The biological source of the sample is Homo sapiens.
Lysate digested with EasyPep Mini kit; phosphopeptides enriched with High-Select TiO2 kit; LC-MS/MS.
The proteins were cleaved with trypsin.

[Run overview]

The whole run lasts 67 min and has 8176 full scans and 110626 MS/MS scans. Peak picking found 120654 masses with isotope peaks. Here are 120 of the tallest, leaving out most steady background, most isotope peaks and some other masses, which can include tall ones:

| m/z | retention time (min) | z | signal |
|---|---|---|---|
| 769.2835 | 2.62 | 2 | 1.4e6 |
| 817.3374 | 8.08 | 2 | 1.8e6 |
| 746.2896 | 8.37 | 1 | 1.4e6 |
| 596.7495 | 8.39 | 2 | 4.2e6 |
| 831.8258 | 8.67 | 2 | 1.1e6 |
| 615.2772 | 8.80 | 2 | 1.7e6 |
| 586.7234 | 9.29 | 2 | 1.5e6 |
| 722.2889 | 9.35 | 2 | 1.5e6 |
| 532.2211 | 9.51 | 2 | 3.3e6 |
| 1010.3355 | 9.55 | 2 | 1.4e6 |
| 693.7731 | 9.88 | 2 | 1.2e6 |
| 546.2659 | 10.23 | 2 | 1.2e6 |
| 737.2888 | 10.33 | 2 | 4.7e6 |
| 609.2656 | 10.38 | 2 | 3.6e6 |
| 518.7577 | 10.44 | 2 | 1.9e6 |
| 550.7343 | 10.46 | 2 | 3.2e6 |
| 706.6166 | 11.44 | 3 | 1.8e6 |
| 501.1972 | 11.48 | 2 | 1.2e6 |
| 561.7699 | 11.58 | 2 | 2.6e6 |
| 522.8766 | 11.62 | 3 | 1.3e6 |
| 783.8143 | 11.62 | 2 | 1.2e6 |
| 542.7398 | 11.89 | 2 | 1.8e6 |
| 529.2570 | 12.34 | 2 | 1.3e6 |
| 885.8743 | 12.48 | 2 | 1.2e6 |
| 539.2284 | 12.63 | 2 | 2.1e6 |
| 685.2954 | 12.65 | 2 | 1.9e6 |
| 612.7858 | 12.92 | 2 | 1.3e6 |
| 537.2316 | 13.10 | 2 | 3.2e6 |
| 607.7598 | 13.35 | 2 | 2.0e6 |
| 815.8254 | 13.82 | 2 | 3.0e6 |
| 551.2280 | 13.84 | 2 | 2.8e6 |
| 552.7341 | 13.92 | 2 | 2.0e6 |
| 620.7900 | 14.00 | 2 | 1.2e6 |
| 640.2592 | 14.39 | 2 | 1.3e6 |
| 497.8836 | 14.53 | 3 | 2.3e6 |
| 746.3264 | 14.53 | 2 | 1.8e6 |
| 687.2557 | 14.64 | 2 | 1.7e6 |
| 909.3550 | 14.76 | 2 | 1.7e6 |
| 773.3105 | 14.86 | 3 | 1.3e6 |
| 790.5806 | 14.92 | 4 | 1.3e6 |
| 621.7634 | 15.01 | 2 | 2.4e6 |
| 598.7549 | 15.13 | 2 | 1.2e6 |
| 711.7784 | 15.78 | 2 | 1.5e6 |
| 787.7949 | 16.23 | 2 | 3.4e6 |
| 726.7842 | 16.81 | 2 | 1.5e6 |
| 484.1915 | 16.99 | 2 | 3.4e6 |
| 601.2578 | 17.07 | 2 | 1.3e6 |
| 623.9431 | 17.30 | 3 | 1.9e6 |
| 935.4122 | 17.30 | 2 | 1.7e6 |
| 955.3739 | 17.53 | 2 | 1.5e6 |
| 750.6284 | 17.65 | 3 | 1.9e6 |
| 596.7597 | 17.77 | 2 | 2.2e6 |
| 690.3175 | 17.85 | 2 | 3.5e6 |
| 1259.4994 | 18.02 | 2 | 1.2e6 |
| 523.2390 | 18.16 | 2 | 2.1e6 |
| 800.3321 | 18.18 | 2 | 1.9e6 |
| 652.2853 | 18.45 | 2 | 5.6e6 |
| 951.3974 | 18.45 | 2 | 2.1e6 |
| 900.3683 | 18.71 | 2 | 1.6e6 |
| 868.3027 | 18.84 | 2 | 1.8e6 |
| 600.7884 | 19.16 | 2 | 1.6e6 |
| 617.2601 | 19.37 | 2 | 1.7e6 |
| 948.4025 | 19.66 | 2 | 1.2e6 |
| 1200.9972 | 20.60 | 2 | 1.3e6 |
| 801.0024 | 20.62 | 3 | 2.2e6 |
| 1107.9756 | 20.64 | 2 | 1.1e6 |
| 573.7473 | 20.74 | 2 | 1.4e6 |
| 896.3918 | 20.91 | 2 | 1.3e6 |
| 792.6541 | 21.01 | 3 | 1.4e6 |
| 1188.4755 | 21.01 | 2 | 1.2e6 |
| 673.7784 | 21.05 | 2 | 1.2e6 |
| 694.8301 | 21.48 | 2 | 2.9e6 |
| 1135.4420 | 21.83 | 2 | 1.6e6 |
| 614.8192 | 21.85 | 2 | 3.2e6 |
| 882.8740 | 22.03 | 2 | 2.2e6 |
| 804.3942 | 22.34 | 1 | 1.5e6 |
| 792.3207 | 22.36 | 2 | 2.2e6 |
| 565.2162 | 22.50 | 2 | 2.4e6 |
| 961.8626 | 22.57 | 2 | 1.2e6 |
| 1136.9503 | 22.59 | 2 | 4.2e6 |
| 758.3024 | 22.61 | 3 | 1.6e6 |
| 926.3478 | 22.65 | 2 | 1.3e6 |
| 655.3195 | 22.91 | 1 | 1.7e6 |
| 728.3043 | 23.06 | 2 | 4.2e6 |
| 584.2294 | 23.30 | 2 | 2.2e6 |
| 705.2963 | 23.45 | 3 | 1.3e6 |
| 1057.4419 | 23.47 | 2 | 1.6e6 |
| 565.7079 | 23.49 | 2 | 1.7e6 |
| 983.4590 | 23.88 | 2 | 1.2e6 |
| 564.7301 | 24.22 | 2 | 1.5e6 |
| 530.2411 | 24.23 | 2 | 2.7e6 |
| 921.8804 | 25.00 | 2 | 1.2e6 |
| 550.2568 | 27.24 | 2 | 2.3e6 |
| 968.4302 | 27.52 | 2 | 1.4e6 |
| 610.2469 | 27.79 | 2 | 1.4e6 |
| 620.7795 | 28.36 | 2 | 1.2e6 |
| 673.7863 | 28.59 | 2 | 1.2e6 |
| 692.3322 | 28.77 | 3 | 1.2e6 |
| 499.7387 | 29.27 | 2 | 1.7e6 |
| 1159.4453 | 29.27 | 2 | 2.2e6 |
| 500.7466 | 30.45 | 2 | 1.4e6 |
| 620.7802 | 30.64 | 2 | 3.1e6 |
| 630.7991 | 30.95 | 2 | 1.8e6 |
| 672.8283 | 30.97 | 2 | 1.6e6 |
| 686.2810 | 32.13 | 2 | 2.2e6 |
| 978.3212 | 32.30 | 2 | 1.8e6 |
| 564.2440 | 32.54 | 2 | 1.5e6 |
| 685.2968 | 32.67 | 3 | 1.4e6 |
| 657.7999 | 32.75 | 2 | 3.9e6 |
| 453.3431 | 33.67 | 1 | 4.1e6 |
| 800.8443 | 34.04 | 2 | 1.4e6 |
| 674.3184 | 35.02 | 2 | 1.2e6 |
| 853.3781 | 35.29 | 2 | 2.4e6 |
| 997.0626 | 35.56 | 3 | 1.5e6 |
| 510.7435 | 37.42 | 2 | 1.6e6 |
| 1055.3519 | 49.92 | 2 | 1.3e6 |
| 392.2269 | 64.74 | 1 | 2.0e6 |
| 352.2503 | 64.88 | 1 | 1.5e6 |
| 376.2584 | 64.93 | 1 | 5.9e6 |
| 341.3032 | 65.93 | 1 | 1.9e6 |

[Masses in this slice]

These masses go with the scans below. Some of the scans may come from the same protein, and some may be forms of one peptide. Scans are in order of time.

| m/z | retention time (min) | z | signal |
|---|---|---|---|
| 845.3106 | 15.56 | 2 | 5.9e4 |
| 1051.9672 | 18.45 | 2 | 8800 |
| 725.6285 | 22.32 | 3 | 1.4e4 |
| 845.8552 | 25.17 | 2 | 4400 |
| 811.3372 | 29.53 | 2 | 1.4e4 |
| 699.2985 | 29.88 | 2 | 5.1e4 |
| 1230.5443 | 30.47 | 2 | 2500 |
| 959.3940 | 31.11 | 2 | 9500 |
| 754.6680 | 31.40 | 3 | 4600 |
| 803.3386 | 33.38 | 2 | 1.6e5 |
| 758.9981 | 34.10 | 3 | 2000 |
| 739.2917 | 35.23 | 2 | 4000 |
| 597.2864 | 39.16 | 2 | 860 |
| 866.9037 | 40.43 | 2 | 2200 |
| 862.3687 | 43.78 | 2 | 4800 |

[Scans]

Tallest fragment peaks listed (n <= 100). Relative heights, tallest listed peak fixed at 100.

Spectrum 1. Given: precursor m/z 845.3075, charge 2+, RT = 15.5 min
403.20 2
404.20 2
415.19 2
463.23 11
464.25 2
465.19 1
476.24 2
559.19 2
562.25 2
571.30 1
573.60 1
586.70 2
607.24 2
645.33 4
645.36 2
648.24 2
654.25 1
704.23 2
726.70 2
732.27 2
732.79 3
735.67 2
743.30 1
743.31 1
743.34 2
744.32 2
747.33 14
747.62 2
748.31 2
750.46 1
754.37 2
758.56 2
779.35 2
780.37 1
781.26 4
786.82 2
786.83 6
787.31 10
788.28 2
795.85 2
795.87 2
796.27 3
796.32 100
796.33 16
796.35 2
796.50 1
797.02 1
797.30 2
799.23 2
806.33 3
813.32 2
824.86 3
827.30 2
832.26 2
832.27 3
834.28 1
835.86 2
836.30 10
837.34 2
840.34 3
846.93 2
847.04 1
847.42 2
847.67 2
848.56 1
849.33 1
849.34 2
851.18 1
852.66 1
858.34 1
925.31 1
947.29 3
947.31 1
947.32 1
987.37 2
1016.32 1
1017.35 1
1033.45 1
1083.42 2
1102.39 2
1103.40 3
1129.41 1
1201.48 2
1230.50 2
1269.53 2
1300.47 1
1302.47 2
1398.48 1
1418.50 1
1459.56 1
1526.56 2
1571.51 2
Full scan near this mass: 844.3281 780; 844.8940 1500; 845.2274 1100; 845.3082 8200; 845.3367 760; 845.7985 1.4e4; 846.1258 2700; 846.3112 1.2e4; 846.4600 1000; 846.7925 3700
Possible identities: {"KYES(ph)DEDS(ph)LGSSGR": "very likely"}
Ion assignments: 403.20 -> b3-H2O; 463.23 -> y5; 645.33 -> y7-H3PO4; 732.27 -> y13-H3PO4++; 743.31 -> y7; 781.26 -> y13++; 796.32 -> precursor-H3PO4++; 832.27 -> b6; 836.30 -> precursor-H2O++; 840.34 -> y8-H2O; 849.33 -> b7-H3PO4; 858.34 -> y8; 947.31 -> b7; 987.37 -> y9; 1016.32 -> b8-H3PO4; 1102.39 -> y10; 1129.41 -> b9-H3PO4; 1300.47 -> y12-H3PO4

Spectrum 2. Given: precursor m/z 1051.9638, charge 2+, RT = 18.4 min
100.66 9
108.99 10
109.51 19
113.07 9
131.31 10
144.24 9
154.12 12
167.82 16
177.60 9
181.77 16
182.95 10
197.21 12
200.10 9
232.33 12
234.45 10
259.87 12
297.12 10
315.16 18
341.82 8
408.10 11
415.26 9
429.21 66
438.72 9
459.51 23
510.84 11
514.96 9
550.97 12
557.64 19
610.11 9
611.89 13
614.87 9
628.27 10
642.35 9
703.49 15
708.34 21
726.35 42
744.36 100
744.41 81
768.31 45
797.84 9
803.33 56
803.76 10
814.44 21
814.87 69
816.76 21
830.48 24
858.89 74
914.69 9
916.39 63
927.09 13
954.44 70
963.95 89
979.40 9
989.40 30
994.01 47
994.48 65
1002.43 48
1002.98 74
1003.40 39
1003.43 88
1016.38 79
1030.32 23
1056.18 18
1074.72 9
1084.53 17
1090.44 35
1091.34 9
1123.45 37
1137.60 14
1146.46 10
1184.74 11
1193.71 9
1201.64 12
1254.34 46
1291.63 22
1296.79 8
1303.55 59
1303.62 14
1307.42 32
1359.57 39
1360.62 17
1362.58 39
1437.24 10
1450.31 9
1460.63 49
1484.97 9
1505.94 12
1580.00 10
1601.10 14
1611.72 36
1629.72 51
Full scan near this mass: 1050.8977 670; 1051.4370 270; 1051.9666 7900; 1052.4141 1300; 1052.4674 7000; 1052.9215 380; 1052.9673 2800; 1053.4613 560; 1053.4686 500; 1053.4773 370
Possible identities: {"SNVSSPATPTASSSSSTT(ph)PTR": "long shot", "SNVSSPATPTASSSSSTTPT(ph)R": "long shot", "SNVSSPATPTASSSSS(ph)TTPTR": "long shot", "SNVSSPATPTASSSSST(ph)TPTR": "long shot"}
The site of the modification is ambiguous.
Ion assignments (best match): 726.35 -> b8-H2O; 744.36 -> b8; 814.87 -> y16++; 916.39 -> y8; 1002.98 -> precursor-H3PO4++; 1003.40 -> y9; 1090.44 -> y10; 1359.57 -> y13; 1460.63 -> y14; 1611.72 -> y16-NH3

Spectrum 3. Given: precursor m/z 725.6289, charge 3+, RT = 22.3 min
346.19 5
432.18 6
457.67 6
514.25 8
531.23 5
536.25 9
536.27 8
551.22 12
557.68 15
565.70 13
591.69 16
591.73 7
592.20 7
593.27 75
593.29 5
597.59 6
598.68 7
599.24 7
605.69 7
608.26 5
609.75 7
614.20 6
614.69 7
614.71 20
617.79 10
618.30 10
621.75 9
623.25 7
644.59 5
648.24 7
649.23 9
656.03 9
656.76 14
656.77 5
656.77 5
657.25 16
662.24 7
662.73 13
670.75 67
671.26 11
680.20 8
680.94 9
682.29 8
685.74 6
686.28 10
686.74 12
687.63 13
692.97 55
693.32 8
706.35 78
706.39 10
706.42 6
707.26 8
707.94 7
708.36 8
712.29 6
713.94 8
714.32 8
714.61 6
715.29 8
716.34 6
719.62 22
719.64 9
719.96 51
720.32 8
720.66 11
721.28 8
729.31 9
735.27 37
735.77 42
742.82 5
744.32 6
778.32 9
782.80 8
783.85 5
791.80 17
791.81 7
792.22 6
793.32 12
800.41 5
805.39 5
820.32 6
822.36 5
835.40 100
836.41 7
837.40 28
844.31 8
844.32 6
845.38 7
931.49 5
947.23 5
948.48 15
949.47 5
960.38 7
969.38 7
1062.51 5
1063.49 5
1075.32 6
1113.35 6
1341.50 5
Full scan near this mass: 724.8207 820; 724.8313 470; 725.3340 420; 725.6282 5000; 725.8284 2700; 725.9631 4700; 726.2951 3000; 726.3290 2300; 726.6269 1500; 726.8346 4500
Possible identities: {"TGVHHY(ph)S(ph)GNNIELGTAC(cam)GK": "toss-up", "T(ph)GVHHY(ph)SGNNIELGTAC(cam)GK": "long shot", "T(ph)GVHHYS(ph)GNNIELGTAC(cam)GK": "long shot"}
The site of the modification is ambiguous.
Ion assignments (best match): 514.25 -> b5-H2O; 536.25 -> y5; 593.27 -> y6; 605.69 -> b10-NH3++; 614.20 -> b10++; 621.75 -> b11-H3PO4++; 662.24 -> b11-NH3++; 670.75 -> b11++; 686.28 -> b12-H3PO4++; 692.97 -> precursor-H3PO4+++; 706.35 -> y7; 719.62 -> precursor-H2O+++; 719.96 -> precursor-NH3+++; 735.27 -> b12++; 735.77 -> b12++ iso1; 742.82 -> b13-H3PO4++; 782.80 -> b13-H2O++; 791.80 -> b13++; 820.32 -> b14++; 835.40 -> y8; 844.31 -> b7-H3PO4; 948.48 -> y9; 1062.51 -> y10; 1113.35 -> b9

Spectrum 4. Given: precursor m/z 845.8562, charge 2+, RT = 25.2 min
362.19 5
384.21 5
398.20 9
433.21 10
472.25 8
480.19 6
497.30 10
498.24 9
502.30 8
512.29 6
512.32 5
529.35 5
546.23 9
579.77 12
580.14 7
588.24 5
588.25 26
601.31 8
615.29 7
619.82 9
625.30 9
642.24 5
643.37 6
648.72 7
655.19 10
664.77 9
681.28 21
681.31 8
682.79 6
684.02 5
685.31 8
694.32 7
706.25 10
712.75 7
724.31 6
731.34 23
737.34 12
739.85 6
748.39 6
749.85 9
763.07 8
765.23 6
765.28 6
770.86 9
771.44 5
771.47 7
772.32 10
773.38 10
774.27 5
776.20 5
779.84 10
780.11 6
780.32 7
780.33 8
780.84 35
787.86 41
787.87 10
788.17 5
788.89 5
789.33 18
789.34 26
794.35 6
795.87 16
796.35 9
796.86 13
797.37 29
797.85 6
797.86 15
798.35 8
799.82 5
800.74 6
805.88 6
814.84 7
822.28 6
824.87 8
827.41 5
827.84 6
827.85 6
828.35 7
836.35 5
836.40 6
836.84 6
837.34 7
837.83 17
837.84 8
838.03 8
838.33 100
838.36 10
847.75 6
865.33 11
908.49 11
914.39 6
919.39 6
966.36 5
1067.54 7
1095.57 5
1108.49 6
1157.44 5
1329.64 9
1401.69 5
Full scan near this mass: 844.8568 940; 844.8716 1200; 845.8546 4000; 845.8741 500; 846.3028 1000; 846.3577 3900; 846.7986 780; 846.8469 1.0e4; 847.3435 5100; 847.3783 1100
Possible identities: {"S(ph)TSSPY(ph)HAGNLLQR": "long shot", "STSS(ph)PY(ph)HAGNLLQR": "long shot", "STS(ph)SPY(ph)HAGNLLQR": "long shot", "S(ph)TS(ph)SPYHAGNLLQR": "long shot"}
The site of the modification is ambiguous.
Ion assignments (best match): 512.32 -> y4-NH3; 529.35 -> y4; 771.44 -> y7; 796.86 -> precursor-H3PO4++; 822.28 -> b7-H3PO4; 836.84 -> precursor-H2O++; 837.34 -> precursor-NH3++; 837.84 -> precursor-NH3++ iso1; 908.49 -> y8

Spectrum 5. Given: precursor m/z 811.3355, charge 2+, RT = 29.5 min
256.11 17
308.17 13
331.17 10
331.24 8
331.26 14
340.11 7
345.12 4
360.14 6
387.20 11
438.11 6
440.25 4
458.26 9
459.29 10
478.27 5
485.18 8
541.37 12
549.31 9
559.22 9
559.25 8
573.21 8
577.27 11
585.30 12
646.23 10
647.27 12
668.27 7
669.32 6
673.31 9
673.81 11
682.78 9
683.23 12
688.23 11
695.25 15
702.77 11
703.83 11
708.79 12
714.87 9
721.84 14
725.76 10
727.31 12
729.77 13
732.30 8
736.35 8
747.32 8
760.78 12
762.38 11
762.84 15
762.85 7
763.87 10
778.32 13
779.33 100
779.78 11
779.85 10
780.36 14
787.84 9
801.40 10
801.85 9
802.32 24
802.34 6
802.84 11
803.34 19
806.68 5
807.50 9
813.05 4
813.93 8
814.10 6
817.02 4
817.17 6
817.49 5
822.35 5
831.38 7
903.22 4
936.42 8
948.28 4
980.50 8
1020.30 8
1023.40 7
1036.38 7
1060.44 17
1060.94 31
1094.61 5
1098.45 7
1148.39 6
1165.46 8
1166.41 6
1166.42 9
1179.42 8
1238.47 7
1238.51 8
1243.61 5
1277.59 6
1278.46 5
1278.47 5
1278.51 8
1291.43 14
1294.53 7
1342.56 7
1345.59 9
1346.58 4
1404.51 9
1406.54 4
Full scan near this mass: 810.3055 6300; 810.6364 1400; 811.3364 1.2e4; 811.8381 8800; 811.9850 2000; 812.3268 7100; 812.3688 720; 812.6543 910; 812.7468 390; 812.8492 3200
Possible identities: {"KSEIEY(ph)Y(ph)AM(ox)LAK": "very likely"}
Ion assignments: 331.24 -> y3; 440.25 -> b4-H2O; 458.26 -> b4; 478.27 -> y4; 549.31 -> y5; 646.23 -> b9++; 695.25 -> y10-NH3++; 702.77 -> b10++; 729.77 -> b11-NH3++; 779.33 -> precursor-CH4SO++; 802.34 -> precursor-H2O++; 802.84 -> precursor-H2O++ iso1; 1291.43 -> b9; 1404.51 -> b10; 1406.54 -> y10

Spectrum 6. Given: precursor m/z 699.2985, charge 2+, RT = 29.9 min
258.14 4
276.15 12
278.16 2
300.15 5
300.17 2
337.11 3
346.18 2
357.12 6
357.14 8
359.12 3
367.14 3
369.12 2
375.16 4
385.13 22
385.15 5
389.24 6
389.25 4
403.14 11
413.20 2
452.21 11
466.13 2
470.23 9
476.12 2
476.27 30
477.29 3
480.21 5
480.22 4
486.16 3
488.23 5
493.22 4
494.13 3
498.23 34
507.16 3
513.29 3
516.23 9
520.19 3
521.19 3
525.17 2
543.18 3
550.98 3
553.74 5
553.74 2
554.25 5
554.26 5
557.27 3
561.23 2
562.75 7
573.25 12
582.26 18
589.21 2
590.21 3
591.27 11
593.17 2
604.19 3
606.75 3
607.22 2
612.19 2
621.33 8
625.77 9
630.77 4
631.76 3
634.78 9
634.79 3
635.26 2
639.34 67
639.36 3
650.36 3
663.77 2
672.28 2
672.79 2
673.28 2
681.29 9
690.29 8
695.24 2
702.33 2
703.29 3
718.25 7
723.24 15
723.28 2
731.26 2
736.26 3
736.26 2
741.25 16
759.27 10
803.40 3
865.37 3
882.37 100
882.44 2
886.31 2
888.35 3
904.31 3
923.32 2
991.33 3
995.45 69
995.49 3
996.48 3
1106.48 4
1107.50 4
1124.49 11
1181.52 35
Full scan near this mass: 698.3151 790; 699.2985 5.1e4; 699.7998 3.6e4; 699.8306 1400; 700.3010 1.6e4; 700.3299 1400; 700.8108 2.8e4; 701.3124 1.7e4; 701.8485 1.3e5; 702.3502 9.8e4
Possible identities: {"ESGELY(ph)YSIEK": "near certain"}
Ion assignments: 258.14 -> y2-H2O; 276.15 -> y2; 385.13 -> b4-H2O; 389.24 -> y3; 403.14 -> b4; 476.12 -> Y(ph)YS-H2O internal; 476.27 -> y4; 486.16 -> ELY(ph) internal; 488.23 -> a5; 494.13 -> Y(ph)YS internal; 498.23 -> y7++; 516.23 -> b5; 520.19 -> LY(ph)Y internal; 543.18 -> GELY(ph) internal; 553.74 -> y8-H2O++; 554.25 -> y8-NH3++; 562.75 -> y8++; 582.26 -> y9-H2O++; 591.27 -> y9++; 607.22 -> LY(ph)YS internal; 621.33 -> y5-H2O; 625.77 -> y10-H2O++; 634.78 -> y10++; 639.34 -> y5; 690.29 -> precursor-H2O++; 731.26 -> a6; 741.25 -> b6-H2O; 759.27 -> b6; 882.37 -> y6; 904.31 -> b7-H2O; 991.33 -> b8-H2O; 995.45 -> y7; 1106.48 -> y8-H2O; 1124.49 -> y8; 1181.52 -> y9

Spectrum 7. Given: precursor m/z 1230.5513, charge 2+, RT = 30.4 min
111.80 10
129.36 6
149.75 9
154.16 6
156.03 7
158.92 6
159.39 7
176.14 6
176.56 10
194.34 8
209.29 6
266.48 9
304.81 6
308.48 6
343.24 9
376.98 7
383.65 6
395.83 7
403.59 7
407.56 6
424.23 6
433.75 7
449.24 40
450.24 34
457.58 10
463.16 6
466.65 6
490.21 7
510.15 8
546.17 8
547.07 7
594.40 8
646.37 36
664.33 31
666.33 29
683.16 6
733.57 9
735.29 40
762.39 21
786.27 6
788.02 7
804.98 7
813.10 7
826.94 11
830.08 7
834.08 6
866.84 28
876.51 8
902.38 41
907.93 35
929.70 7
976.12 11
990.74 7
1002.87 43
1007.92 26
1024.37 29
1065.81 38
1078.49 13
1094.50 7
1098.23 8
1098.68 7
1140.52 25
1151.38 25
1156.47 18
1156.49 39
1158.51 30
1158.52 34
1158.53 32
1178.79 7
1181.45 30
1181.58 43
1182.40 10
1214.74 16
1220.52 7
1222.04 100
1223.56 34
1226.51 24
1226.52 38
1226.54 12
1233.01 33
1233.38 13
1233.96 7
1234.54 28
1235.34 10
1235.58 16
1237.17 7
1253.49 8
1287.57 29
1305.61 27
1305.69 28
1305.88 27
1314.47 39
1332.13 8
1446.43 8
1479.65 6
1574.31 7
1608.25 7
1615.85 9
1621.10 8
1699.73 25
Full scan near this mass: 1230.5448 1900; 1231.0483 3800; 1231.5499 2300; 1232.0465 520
Possible identities: {"SLFTSQPSGEAEAPQTTDS(ph)PTTK": "toss-up", "SLFTSQPSGEAEAPQTTDSPT(ph)TK": "long shot"}
The site of the modification is ambiguous.
Ion assignments (best match): 449.24 -> b4; 664.33 -> b6; 1181.58 -> precursor-H3PO4++; 1222.04 -> precursor-NH3++; 1226.52 -> y11; 1234.54 -> b12; 1287.57 -> b13-H2O; 1305.61 -> b13; 1699.73 -> y16

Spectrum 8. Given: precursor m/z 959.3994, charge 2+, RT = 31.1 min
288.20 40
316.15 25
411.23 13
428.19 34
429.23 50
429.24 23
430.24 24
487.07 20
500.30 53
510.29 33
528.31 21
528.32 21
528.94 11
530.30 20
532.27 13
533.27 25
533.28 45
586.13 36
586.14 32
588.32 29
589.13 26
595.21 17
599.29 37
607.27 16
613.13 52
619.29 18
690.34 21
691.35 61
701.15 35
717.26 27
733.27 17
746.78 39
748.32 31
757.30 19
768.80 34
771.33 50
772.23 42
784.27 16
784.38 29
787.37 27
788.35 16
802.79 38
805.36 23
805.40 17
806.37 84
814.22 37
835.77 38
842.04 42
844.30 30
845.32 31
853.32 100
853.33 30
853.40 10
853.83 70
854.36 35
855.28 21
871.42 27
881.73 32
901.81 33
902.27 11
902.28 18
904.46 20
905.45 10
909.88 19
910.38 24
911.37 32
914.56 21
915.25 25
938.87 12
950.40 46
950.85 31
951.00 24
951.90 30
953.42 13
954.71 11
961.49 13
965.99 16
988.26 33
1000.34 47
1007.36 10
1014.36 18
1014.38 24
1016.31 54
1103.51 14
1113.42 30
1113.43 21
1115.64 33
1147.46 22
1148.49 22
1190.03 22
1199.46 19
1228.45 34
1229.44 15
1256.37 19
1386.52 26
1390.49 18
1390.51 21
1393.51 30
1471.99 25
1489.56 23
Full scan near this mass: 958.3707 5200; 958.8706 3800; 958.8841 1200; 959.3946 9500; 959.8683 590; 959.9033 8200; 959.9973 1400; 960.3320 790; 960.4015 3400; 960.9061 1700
Possible identities: {"VITDVY(ph)Y(ph)VDGTEVER": "near certain"}
Ion assignments: 316.15 -> TDV internal; 411.23 -> b4-H2O; 429.24 -> b4; 510.29 -> b5-H2O; 532.27 -> y4; 586.13 -> VY(ph)Y(ph) internal; 690.34 -> y6; 701.15 -> DVY(ph)Y(ph) internal; 771.33 -> b6; 787.37 -> y7-H2O; 802.79 -> y12++; 805.36 -> y7; 853.32 -> y13++; 950.40 -> precursor-H2O++; 1014.36 -> b7; 1113.43 -> b8; 1147.46 -> y9; 1228.45 -> b9; 1386.52 -> b11; 1390.49 -> y10; 1489.56 -> y11

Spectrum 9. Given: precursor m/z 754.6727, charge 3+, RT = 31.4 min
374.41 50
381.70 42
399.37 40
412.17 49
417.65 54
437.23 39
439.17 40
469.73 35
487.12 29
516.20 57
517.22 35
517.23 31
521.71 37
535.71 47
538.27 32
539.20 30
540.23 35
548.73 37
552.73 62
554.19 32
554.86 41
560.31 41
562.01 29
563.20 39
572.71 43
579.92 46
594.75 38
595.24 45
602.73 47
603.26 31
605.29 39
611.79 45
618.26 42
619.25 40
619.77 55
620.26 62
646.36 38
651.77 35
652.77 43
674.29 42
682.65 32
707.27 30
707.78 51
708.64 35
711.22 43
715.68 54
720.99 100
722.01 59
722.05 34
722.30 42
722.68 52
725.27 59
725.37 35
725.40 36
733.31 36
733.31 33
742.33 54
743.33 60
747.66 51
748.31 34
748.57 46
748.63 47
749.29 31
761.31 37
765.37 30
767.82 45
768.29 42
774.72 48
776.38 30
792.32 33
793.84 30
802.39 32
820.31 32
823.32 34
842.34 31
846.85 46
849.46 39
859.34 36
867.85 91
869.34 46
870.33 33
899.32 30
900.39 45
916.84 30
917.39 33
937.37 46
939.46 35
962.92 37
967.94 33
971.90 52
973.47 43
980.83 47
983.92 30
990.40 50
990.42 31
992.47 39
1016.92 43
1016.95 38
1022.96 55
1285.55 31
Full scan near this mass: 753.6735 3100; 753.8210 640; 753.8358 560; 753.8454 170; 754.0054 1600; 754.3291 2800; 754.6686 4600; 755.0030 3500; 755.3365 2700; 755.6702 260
Possible identities: {"TKGDDT(ph)DTRDDISILATGC(cam)K": "likely", "TKGDDTDT(ph)RDDISILATGC(cam)K": "long shot"}
The site of the modification is ambiguous.
Ion assignments (best match): 517.23 -> b5; 535.71 -> b9++; 707.27 -> b12++; 720.99 -> y19+++; 722.01 -> precursor-H3PO4+++; 725.37 -> y13++; 849.46 -> y8; 967.94 -> y18-H3PO4++; 1016.92 -> y18++

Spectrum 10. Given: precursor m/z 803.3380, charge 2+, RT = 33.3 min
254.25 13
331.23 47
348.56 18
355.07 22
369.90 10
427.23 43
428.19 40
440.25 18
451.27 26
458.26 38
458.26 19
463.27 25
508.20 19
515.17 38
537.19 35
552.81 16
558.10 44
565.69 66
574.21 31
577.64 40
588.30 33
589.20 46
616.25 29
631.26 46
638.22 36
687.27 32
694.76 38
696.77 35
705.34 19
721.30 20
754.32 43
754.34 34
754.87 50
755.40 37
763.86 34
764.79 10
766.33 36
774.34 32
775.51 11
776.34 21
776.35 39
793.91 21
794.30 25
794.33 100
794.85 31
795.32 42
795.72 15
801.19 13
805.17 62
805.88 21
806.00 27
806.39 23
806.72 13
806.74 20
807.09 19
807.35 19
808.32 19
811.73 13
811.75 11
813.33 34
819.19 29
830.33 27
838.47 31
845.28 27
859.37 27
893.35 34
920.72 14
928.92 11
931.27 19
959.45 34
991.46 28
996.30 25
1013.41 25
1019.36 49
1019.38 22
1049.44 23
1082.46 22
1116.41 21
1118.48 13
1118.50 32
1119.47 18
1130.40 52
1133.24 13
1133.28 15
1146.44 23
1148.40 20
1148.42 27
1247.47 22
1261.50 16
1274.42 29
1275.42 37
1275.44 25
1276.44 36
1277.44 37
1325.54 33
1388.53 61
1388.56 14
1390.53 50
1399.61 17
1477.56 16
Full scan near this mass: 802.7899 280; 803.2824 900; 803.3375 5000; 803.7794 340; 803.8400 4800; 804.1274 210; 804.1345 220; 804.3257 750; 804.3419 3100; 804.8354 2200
Relative to scan 5, this peptide measures about 16.00 Da lighter. Recurring here: scan 5's b4 and y3. Moved by the same mass, divided by the ion's charge: that scan's b9 to 1275.44, b9++ to 638.22, b10 to 1388.53, b10++ to 694.76, y10 to 1390.53.
Possible identities: {"KSEIEY(ph)Y(ph)AMLAK": "near certain"}
Ion assignments: 331.23 -> y3; 440.25 -> b4-H2O; 458.26 -> b4; 537.19 -> b7++; 631.26 -> y9++; 638.22 -> b9++; 687.27 -> y10-NH3++; 694.76 -> b10++; 754.34 -> precursor-H3PO4++; 776.34 -> y6; 794.33 -> precursor-H2O++; 830.33 -> b6; 1019.38 -> y7; 1130.40 -> y8-H2O; 1148.42 -> y8; 1261.50 -> y9; 1275.44 -> b9; 1276.44 -> b9 iso1; 1277.44 -> b9 iso2; 1388.53 -> b10; 1390.53 -> y10; 1477.56 -> y11

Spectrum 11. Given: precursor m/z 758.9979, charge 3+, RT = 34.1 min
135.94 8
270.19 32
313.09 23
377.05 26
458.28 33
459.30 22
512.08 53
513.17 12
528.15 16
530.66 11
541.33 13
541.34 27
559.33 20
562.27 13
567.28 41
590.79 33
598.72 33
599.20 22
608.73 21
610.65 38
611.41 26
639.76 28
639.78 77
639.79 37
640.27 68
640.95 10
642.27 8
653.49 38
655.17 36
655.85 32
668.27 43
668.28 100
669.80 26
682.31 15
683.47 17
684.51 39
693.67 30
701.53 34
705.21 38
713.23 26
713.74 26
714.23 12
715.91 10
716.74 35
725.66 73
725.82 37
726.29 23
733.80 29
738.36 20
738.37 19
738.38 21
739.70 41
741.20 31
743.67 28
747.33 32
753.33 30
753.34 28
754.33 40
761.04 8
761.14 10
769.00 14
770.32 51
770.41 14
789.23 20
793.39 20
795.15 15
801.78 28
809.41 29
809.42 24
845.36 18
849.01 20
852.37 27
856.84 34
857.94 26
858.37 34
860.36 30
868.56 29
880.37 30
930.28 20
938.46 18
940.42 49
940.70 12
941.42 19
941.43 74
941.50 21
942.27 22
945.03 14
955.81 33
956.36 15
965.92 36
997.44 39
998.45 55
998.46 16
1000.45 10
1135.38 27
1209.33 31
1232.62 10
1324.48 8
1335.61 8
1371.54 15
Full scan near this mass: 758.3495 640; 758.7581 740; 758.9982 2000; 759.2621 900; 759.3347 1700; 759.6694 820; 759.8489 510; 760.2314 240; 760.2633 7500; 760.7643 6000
Possible identities: {"LREQY(ph)GLGPY(ph)EAVTPLT(ph)K": "toss-up", "LREQY(ph)GLGPY(ph)EAVT(ph)PLTK": "long shot"}
The site of the modification is ambiguous.
Ion assignments (best match): 270.19 -> b2; 541.34 -> y5-H3PO4; 590.79 -> y10-H3PO4++; 639.78 -> y10++; 668.28 -> y11++; 733.80 -> b11++; 738.38 -> y6; 753.33 -> precursor-NH3+++; 753.34 -> y13++; 770.32 -> b5; 809.42 -> y7; 860.36 -> b14-H2O++; 938.46 -> y8; 940.42 -> b7; 965.92 -> b16-NH3++; 997.44 -> b8

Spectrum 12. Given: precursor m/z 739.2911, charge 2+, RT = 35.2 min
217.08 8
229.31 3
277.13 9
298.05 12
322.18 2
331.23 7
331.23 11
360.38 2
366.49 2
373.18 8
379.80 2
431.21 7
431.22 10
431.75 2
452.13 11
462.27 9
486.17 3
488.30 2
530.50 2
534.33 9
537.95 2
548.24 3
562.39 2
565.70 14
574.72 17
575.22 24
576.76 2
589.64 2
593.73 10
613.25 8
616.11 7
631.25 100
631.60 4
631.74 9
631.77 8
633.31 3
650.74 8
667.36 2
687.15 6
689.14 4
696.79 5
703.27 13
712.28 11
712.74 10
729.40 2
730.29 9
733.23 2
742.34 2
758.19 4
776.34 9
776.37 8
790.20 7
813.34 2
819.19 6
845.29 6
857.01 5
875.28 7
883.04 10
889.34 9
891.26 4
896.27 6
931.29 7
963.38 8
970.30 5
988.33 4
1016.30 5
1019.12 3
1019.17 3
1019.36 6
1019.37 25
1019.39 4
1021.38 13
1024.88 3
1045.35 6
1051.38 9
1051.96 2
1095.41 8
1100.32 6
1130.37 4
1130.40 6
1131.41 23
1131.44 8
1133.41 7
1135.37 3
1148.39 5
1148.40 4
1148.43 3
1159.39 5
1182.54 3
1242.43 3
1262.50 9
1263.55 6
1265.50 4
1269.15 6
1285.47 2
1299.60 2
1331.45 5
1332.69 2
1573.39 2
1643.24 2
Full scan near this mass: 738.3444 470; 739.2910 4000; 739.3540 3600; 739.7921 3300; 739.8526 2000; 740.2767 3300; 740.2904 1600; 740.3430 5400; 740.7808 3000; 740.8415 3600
Compared with scan 10, this peptide measures about 128.09 Da lighter. The peaks in common include that scan's y3, y6, y7, y8 and y9++.
Possible identities: {"SEIEY(ph)Y(ph)AMLAK": "near certain"}
Ion assignments: 217.08 -> b2; 331.23 -> y3; 462.27 -> y4; 565.70 -> y8-H2O++; 616.11 -> EY(ph)Y(ph) internal; 631.25 -> y9++; 689.14 -> Y(ph)Y(ph)AM internal; 730.29 -> precursor-H2O++; 776.34 -> y6; 1016.30 -> b7; 1019.37 -> y7; 1130.40 -> y8-H2O; 1148.40 -> y8; 1242.43 -> b9-H2O; 1331.45 -> b10

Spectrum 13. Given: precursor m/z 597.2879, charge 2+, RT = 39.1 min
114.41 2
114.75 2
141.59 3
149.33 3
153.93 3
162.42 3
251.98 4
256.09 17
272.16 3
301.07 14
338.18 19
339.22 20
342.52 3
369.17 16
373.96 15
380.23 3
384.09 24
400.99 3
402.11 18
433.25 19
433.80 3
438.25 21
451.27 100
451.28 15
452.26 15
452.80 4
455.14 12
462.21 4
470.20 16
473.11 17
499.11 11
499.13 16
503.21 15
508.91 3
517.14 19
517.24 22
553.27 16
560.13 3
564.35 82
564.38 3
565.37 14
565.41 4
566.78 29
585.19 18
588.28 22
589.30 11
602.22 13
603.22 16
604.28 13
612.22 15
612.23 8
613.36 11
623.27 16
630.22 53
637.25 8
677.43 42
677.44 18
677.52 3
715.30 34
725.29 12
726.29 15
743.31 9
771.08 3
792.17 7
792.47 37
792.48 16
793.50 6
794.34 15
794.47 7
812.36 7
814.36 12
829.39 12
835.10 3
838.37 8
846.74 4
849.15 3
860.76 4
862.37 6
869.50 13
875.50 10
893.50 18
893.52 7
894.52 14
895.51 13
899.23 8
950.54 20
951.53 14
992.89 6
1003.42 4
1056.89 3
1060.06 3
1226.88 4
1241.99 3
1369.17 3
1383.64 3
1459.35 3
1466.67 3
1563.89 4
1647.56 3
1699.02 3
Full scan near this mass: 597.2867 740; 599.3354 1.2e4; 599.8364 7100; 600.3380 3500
Possible identities: {"Y(ph)GTDLLLYR": "near certain"}
Ion assignments: 338.18 -> y2; 339.22 -> y5++; 384.09 -> b3-H2O; 402.11 -> b3; 438.25 -> y7-H2O++; 451.27 -> y3; 499.13 -> b4-H2O; 517.14 -> b4; 564.35 -> y4; 588.28 -> precursor-H2O++; 602.22 -> a5; 630.22 -> b5; 677.43 -> y5; 715.30 -> a6; 725.29 -> b6-H2O; 743.31 -> b6; 792.47 -> y6; 838.37 -> b7-H2O; 875.50 -> y7-H2O; 893.50 -> y7; 950.54 -> y8

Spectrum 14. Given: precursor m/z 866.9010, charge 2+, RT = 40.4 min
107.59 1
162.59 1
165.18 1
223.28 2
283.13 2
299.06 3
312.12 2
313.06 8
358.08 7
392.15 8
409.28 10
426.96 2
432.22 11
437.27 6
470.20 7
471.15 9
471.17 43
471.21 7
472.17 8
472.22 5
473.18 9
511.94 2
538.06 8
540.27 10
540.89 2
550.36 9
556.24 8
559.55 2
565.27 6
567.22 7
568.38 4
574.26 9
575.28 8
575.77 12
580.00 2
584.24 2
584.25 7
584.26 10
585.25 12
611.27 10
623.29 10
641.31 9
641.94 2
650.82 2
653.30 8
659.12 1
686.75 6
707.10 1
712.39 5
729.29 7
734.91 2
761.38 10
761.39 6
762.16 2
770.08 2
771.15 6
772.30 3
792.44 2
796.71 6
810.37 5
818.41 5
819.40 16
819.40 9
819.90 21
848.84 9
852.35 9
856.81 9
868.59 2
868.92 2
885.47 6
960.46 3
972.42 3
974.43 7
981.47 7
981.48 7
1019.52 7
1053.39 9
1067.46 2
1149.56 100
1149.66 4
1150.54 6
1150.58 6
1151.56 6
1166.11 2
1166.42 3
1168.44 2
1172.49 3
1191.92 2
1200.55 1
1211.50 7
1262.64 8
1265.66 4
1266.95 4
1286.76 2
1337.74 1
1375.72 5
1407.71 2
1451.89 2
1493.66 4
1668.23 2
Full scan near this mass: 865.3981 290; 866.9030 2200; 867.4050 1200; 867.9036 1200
Possible identities: {"NY(ph)LLPAGYSLEEQR": "very likely"}
Ion assignments: 358.08 -> b2; 432.22 -> y3; 470.20 -> Y(ph)LL internal; 471.17 -> b3; 567.22 -> b4-NH3; 575.28 -> y10++; 584.25 -> b4; 761.38 -> y6; 972.42 -> b8; 981.47 -> y8; 1149.56 -> y10; 1262.64 -> y11; 1375.72 -> y12

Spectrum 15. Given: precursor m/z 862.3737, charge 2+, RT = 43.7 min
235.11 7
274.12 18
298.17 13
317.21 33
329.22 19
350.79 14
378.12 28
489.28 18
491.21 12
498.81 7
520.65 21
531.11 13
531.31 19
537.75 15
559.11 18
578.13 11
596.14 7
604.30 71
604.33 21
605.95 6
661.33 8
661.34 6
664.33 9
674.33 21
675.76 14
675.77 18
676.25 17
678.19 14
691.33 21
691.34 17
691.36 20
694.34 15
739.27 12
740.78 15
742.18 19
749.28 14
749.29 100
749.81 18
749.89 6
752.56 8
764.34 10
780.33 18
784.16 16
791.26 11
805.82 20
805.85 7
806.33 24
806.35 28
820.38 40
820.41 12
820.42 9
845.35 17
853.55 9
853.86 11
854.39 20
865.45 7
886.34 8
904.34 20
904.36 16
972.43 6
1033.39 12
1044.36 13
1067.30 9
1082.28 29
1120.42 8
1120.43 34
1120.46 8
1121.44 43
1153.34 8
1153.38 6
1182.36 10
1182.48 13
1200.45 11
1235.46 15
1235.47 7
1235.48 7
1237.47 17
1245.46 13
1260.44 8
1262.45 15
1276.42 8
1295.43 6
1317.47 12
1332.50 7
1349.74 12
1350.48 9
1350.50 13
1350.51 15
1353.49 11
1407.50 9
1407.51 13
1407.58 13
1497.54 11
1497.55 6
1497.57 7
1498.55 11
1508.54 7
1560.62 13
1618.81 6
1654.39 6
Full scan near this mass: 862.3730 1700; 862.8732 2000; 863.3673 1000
Possible identities: {"LLFDDGY(ph)EC(cam)DVLGK": "near certain"}
Ion assignments: 317.21 -> y3; 491.21 -> LFDD internal; 531.11 -> DDGY(ph) internal; 531.31 -> y5; 604.30 -> b5; 661.33 -> b6; 674.33 -> y6-NH3; 675.76 -> y11++; 691.34 -> y6; 740.78 -> y12-NH3++; 749.29 -> y12++; 805.82 -> y13++; 820.38 -> y7; 853.86 -> precursor-NH3++; 886.34 -> b7-H2O; 904.34 -> b7; 1033.39 -> b8; 1120.43 -> y9; 1121.44 -> y9 iso1; 1235.46 -> y10; 1332.50 -> y11-H2O; 1350.50 -> y11; 1407.51 -> b11; 1497.55 -> y12; 1498.55 -> y12 iso1

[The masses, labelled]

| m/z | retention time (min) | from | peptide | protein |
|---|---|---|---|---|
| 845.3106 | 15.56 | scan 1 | KYES(ph)DEDS(ph)LGSSGR | EEF2K |
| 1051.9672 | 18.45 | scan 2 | SNVSSPATPTASSSSSTT(ph)PTR (only a guess) | TP53BP1, if the peptide is right |
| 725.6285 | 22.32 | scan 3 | TGVHHY(ph)S(ph)GNNIELGTAC(cam)GK (site uncertain) | RPL30 |
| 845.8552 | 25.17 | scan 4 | S(ph)TSSPY(ph)HAGNLLQR (only a guess) | PEAK1, if the peptide is right |
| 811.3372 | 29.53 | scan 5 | KSEIEY(ph)Y(ph)AM(ox)LAK | RPL30 |
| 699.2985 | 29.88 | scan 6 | ESGELY(ph)YSIEK | TP53BP1 |
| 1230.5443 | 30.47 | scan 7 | SLFTSQPSGEAEAPQTTDS(ph)PTTK (only a guess) | PEAK1, if the peptide is right |
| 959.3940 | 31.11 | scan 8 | VITDVY(ph)Y(ph)VDGTEVER | TP53BP1 |
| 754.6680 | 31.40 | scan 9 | TKGDDT(ph)DTRDDISILATGC(cam)K (site uncertain) | TP53BP1 |
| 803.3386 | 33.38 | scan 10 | KSEIEY(ph)Y(ph)AMLAK | RPL30 |
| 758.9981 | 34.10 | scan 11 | LREQY(ph)GLGPY(ph)EAVTPLT(ph)K (site uncertain) | TP53BP1 |
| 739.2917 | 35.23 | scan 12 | SEIEY(ph)Y(ph)AMLAK | RPL30 |
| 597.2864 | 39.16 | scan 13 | Y(ph)GTDLLLYR | TSEN2 |
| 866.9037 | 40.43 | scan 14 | NY(ph)LLPAGYSLEEQR | TP53BP1 |
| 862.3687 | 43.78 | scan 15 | LLFDDGY(ph)EC(cam)DVLGK | TP53BP1 |

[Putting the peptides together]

- Scans 3, 5, 10 and 12: 3 peptides of Large ribosomal subunit protein eL30 (RPL30, P62888). These scans cover residues 57-87 of its 115 residues.
- Scans 6, 8, 9, 11, 14 and 15: 6 peptides of TP53-binding protein 1 (TP53BP1, Q12888). These scans cover residues 586-605, 1253-1267, 1517-1530, 1564-1574, 1596-1613 and 1845-1858 of its 1972 residues. Scan 2 may belong here too.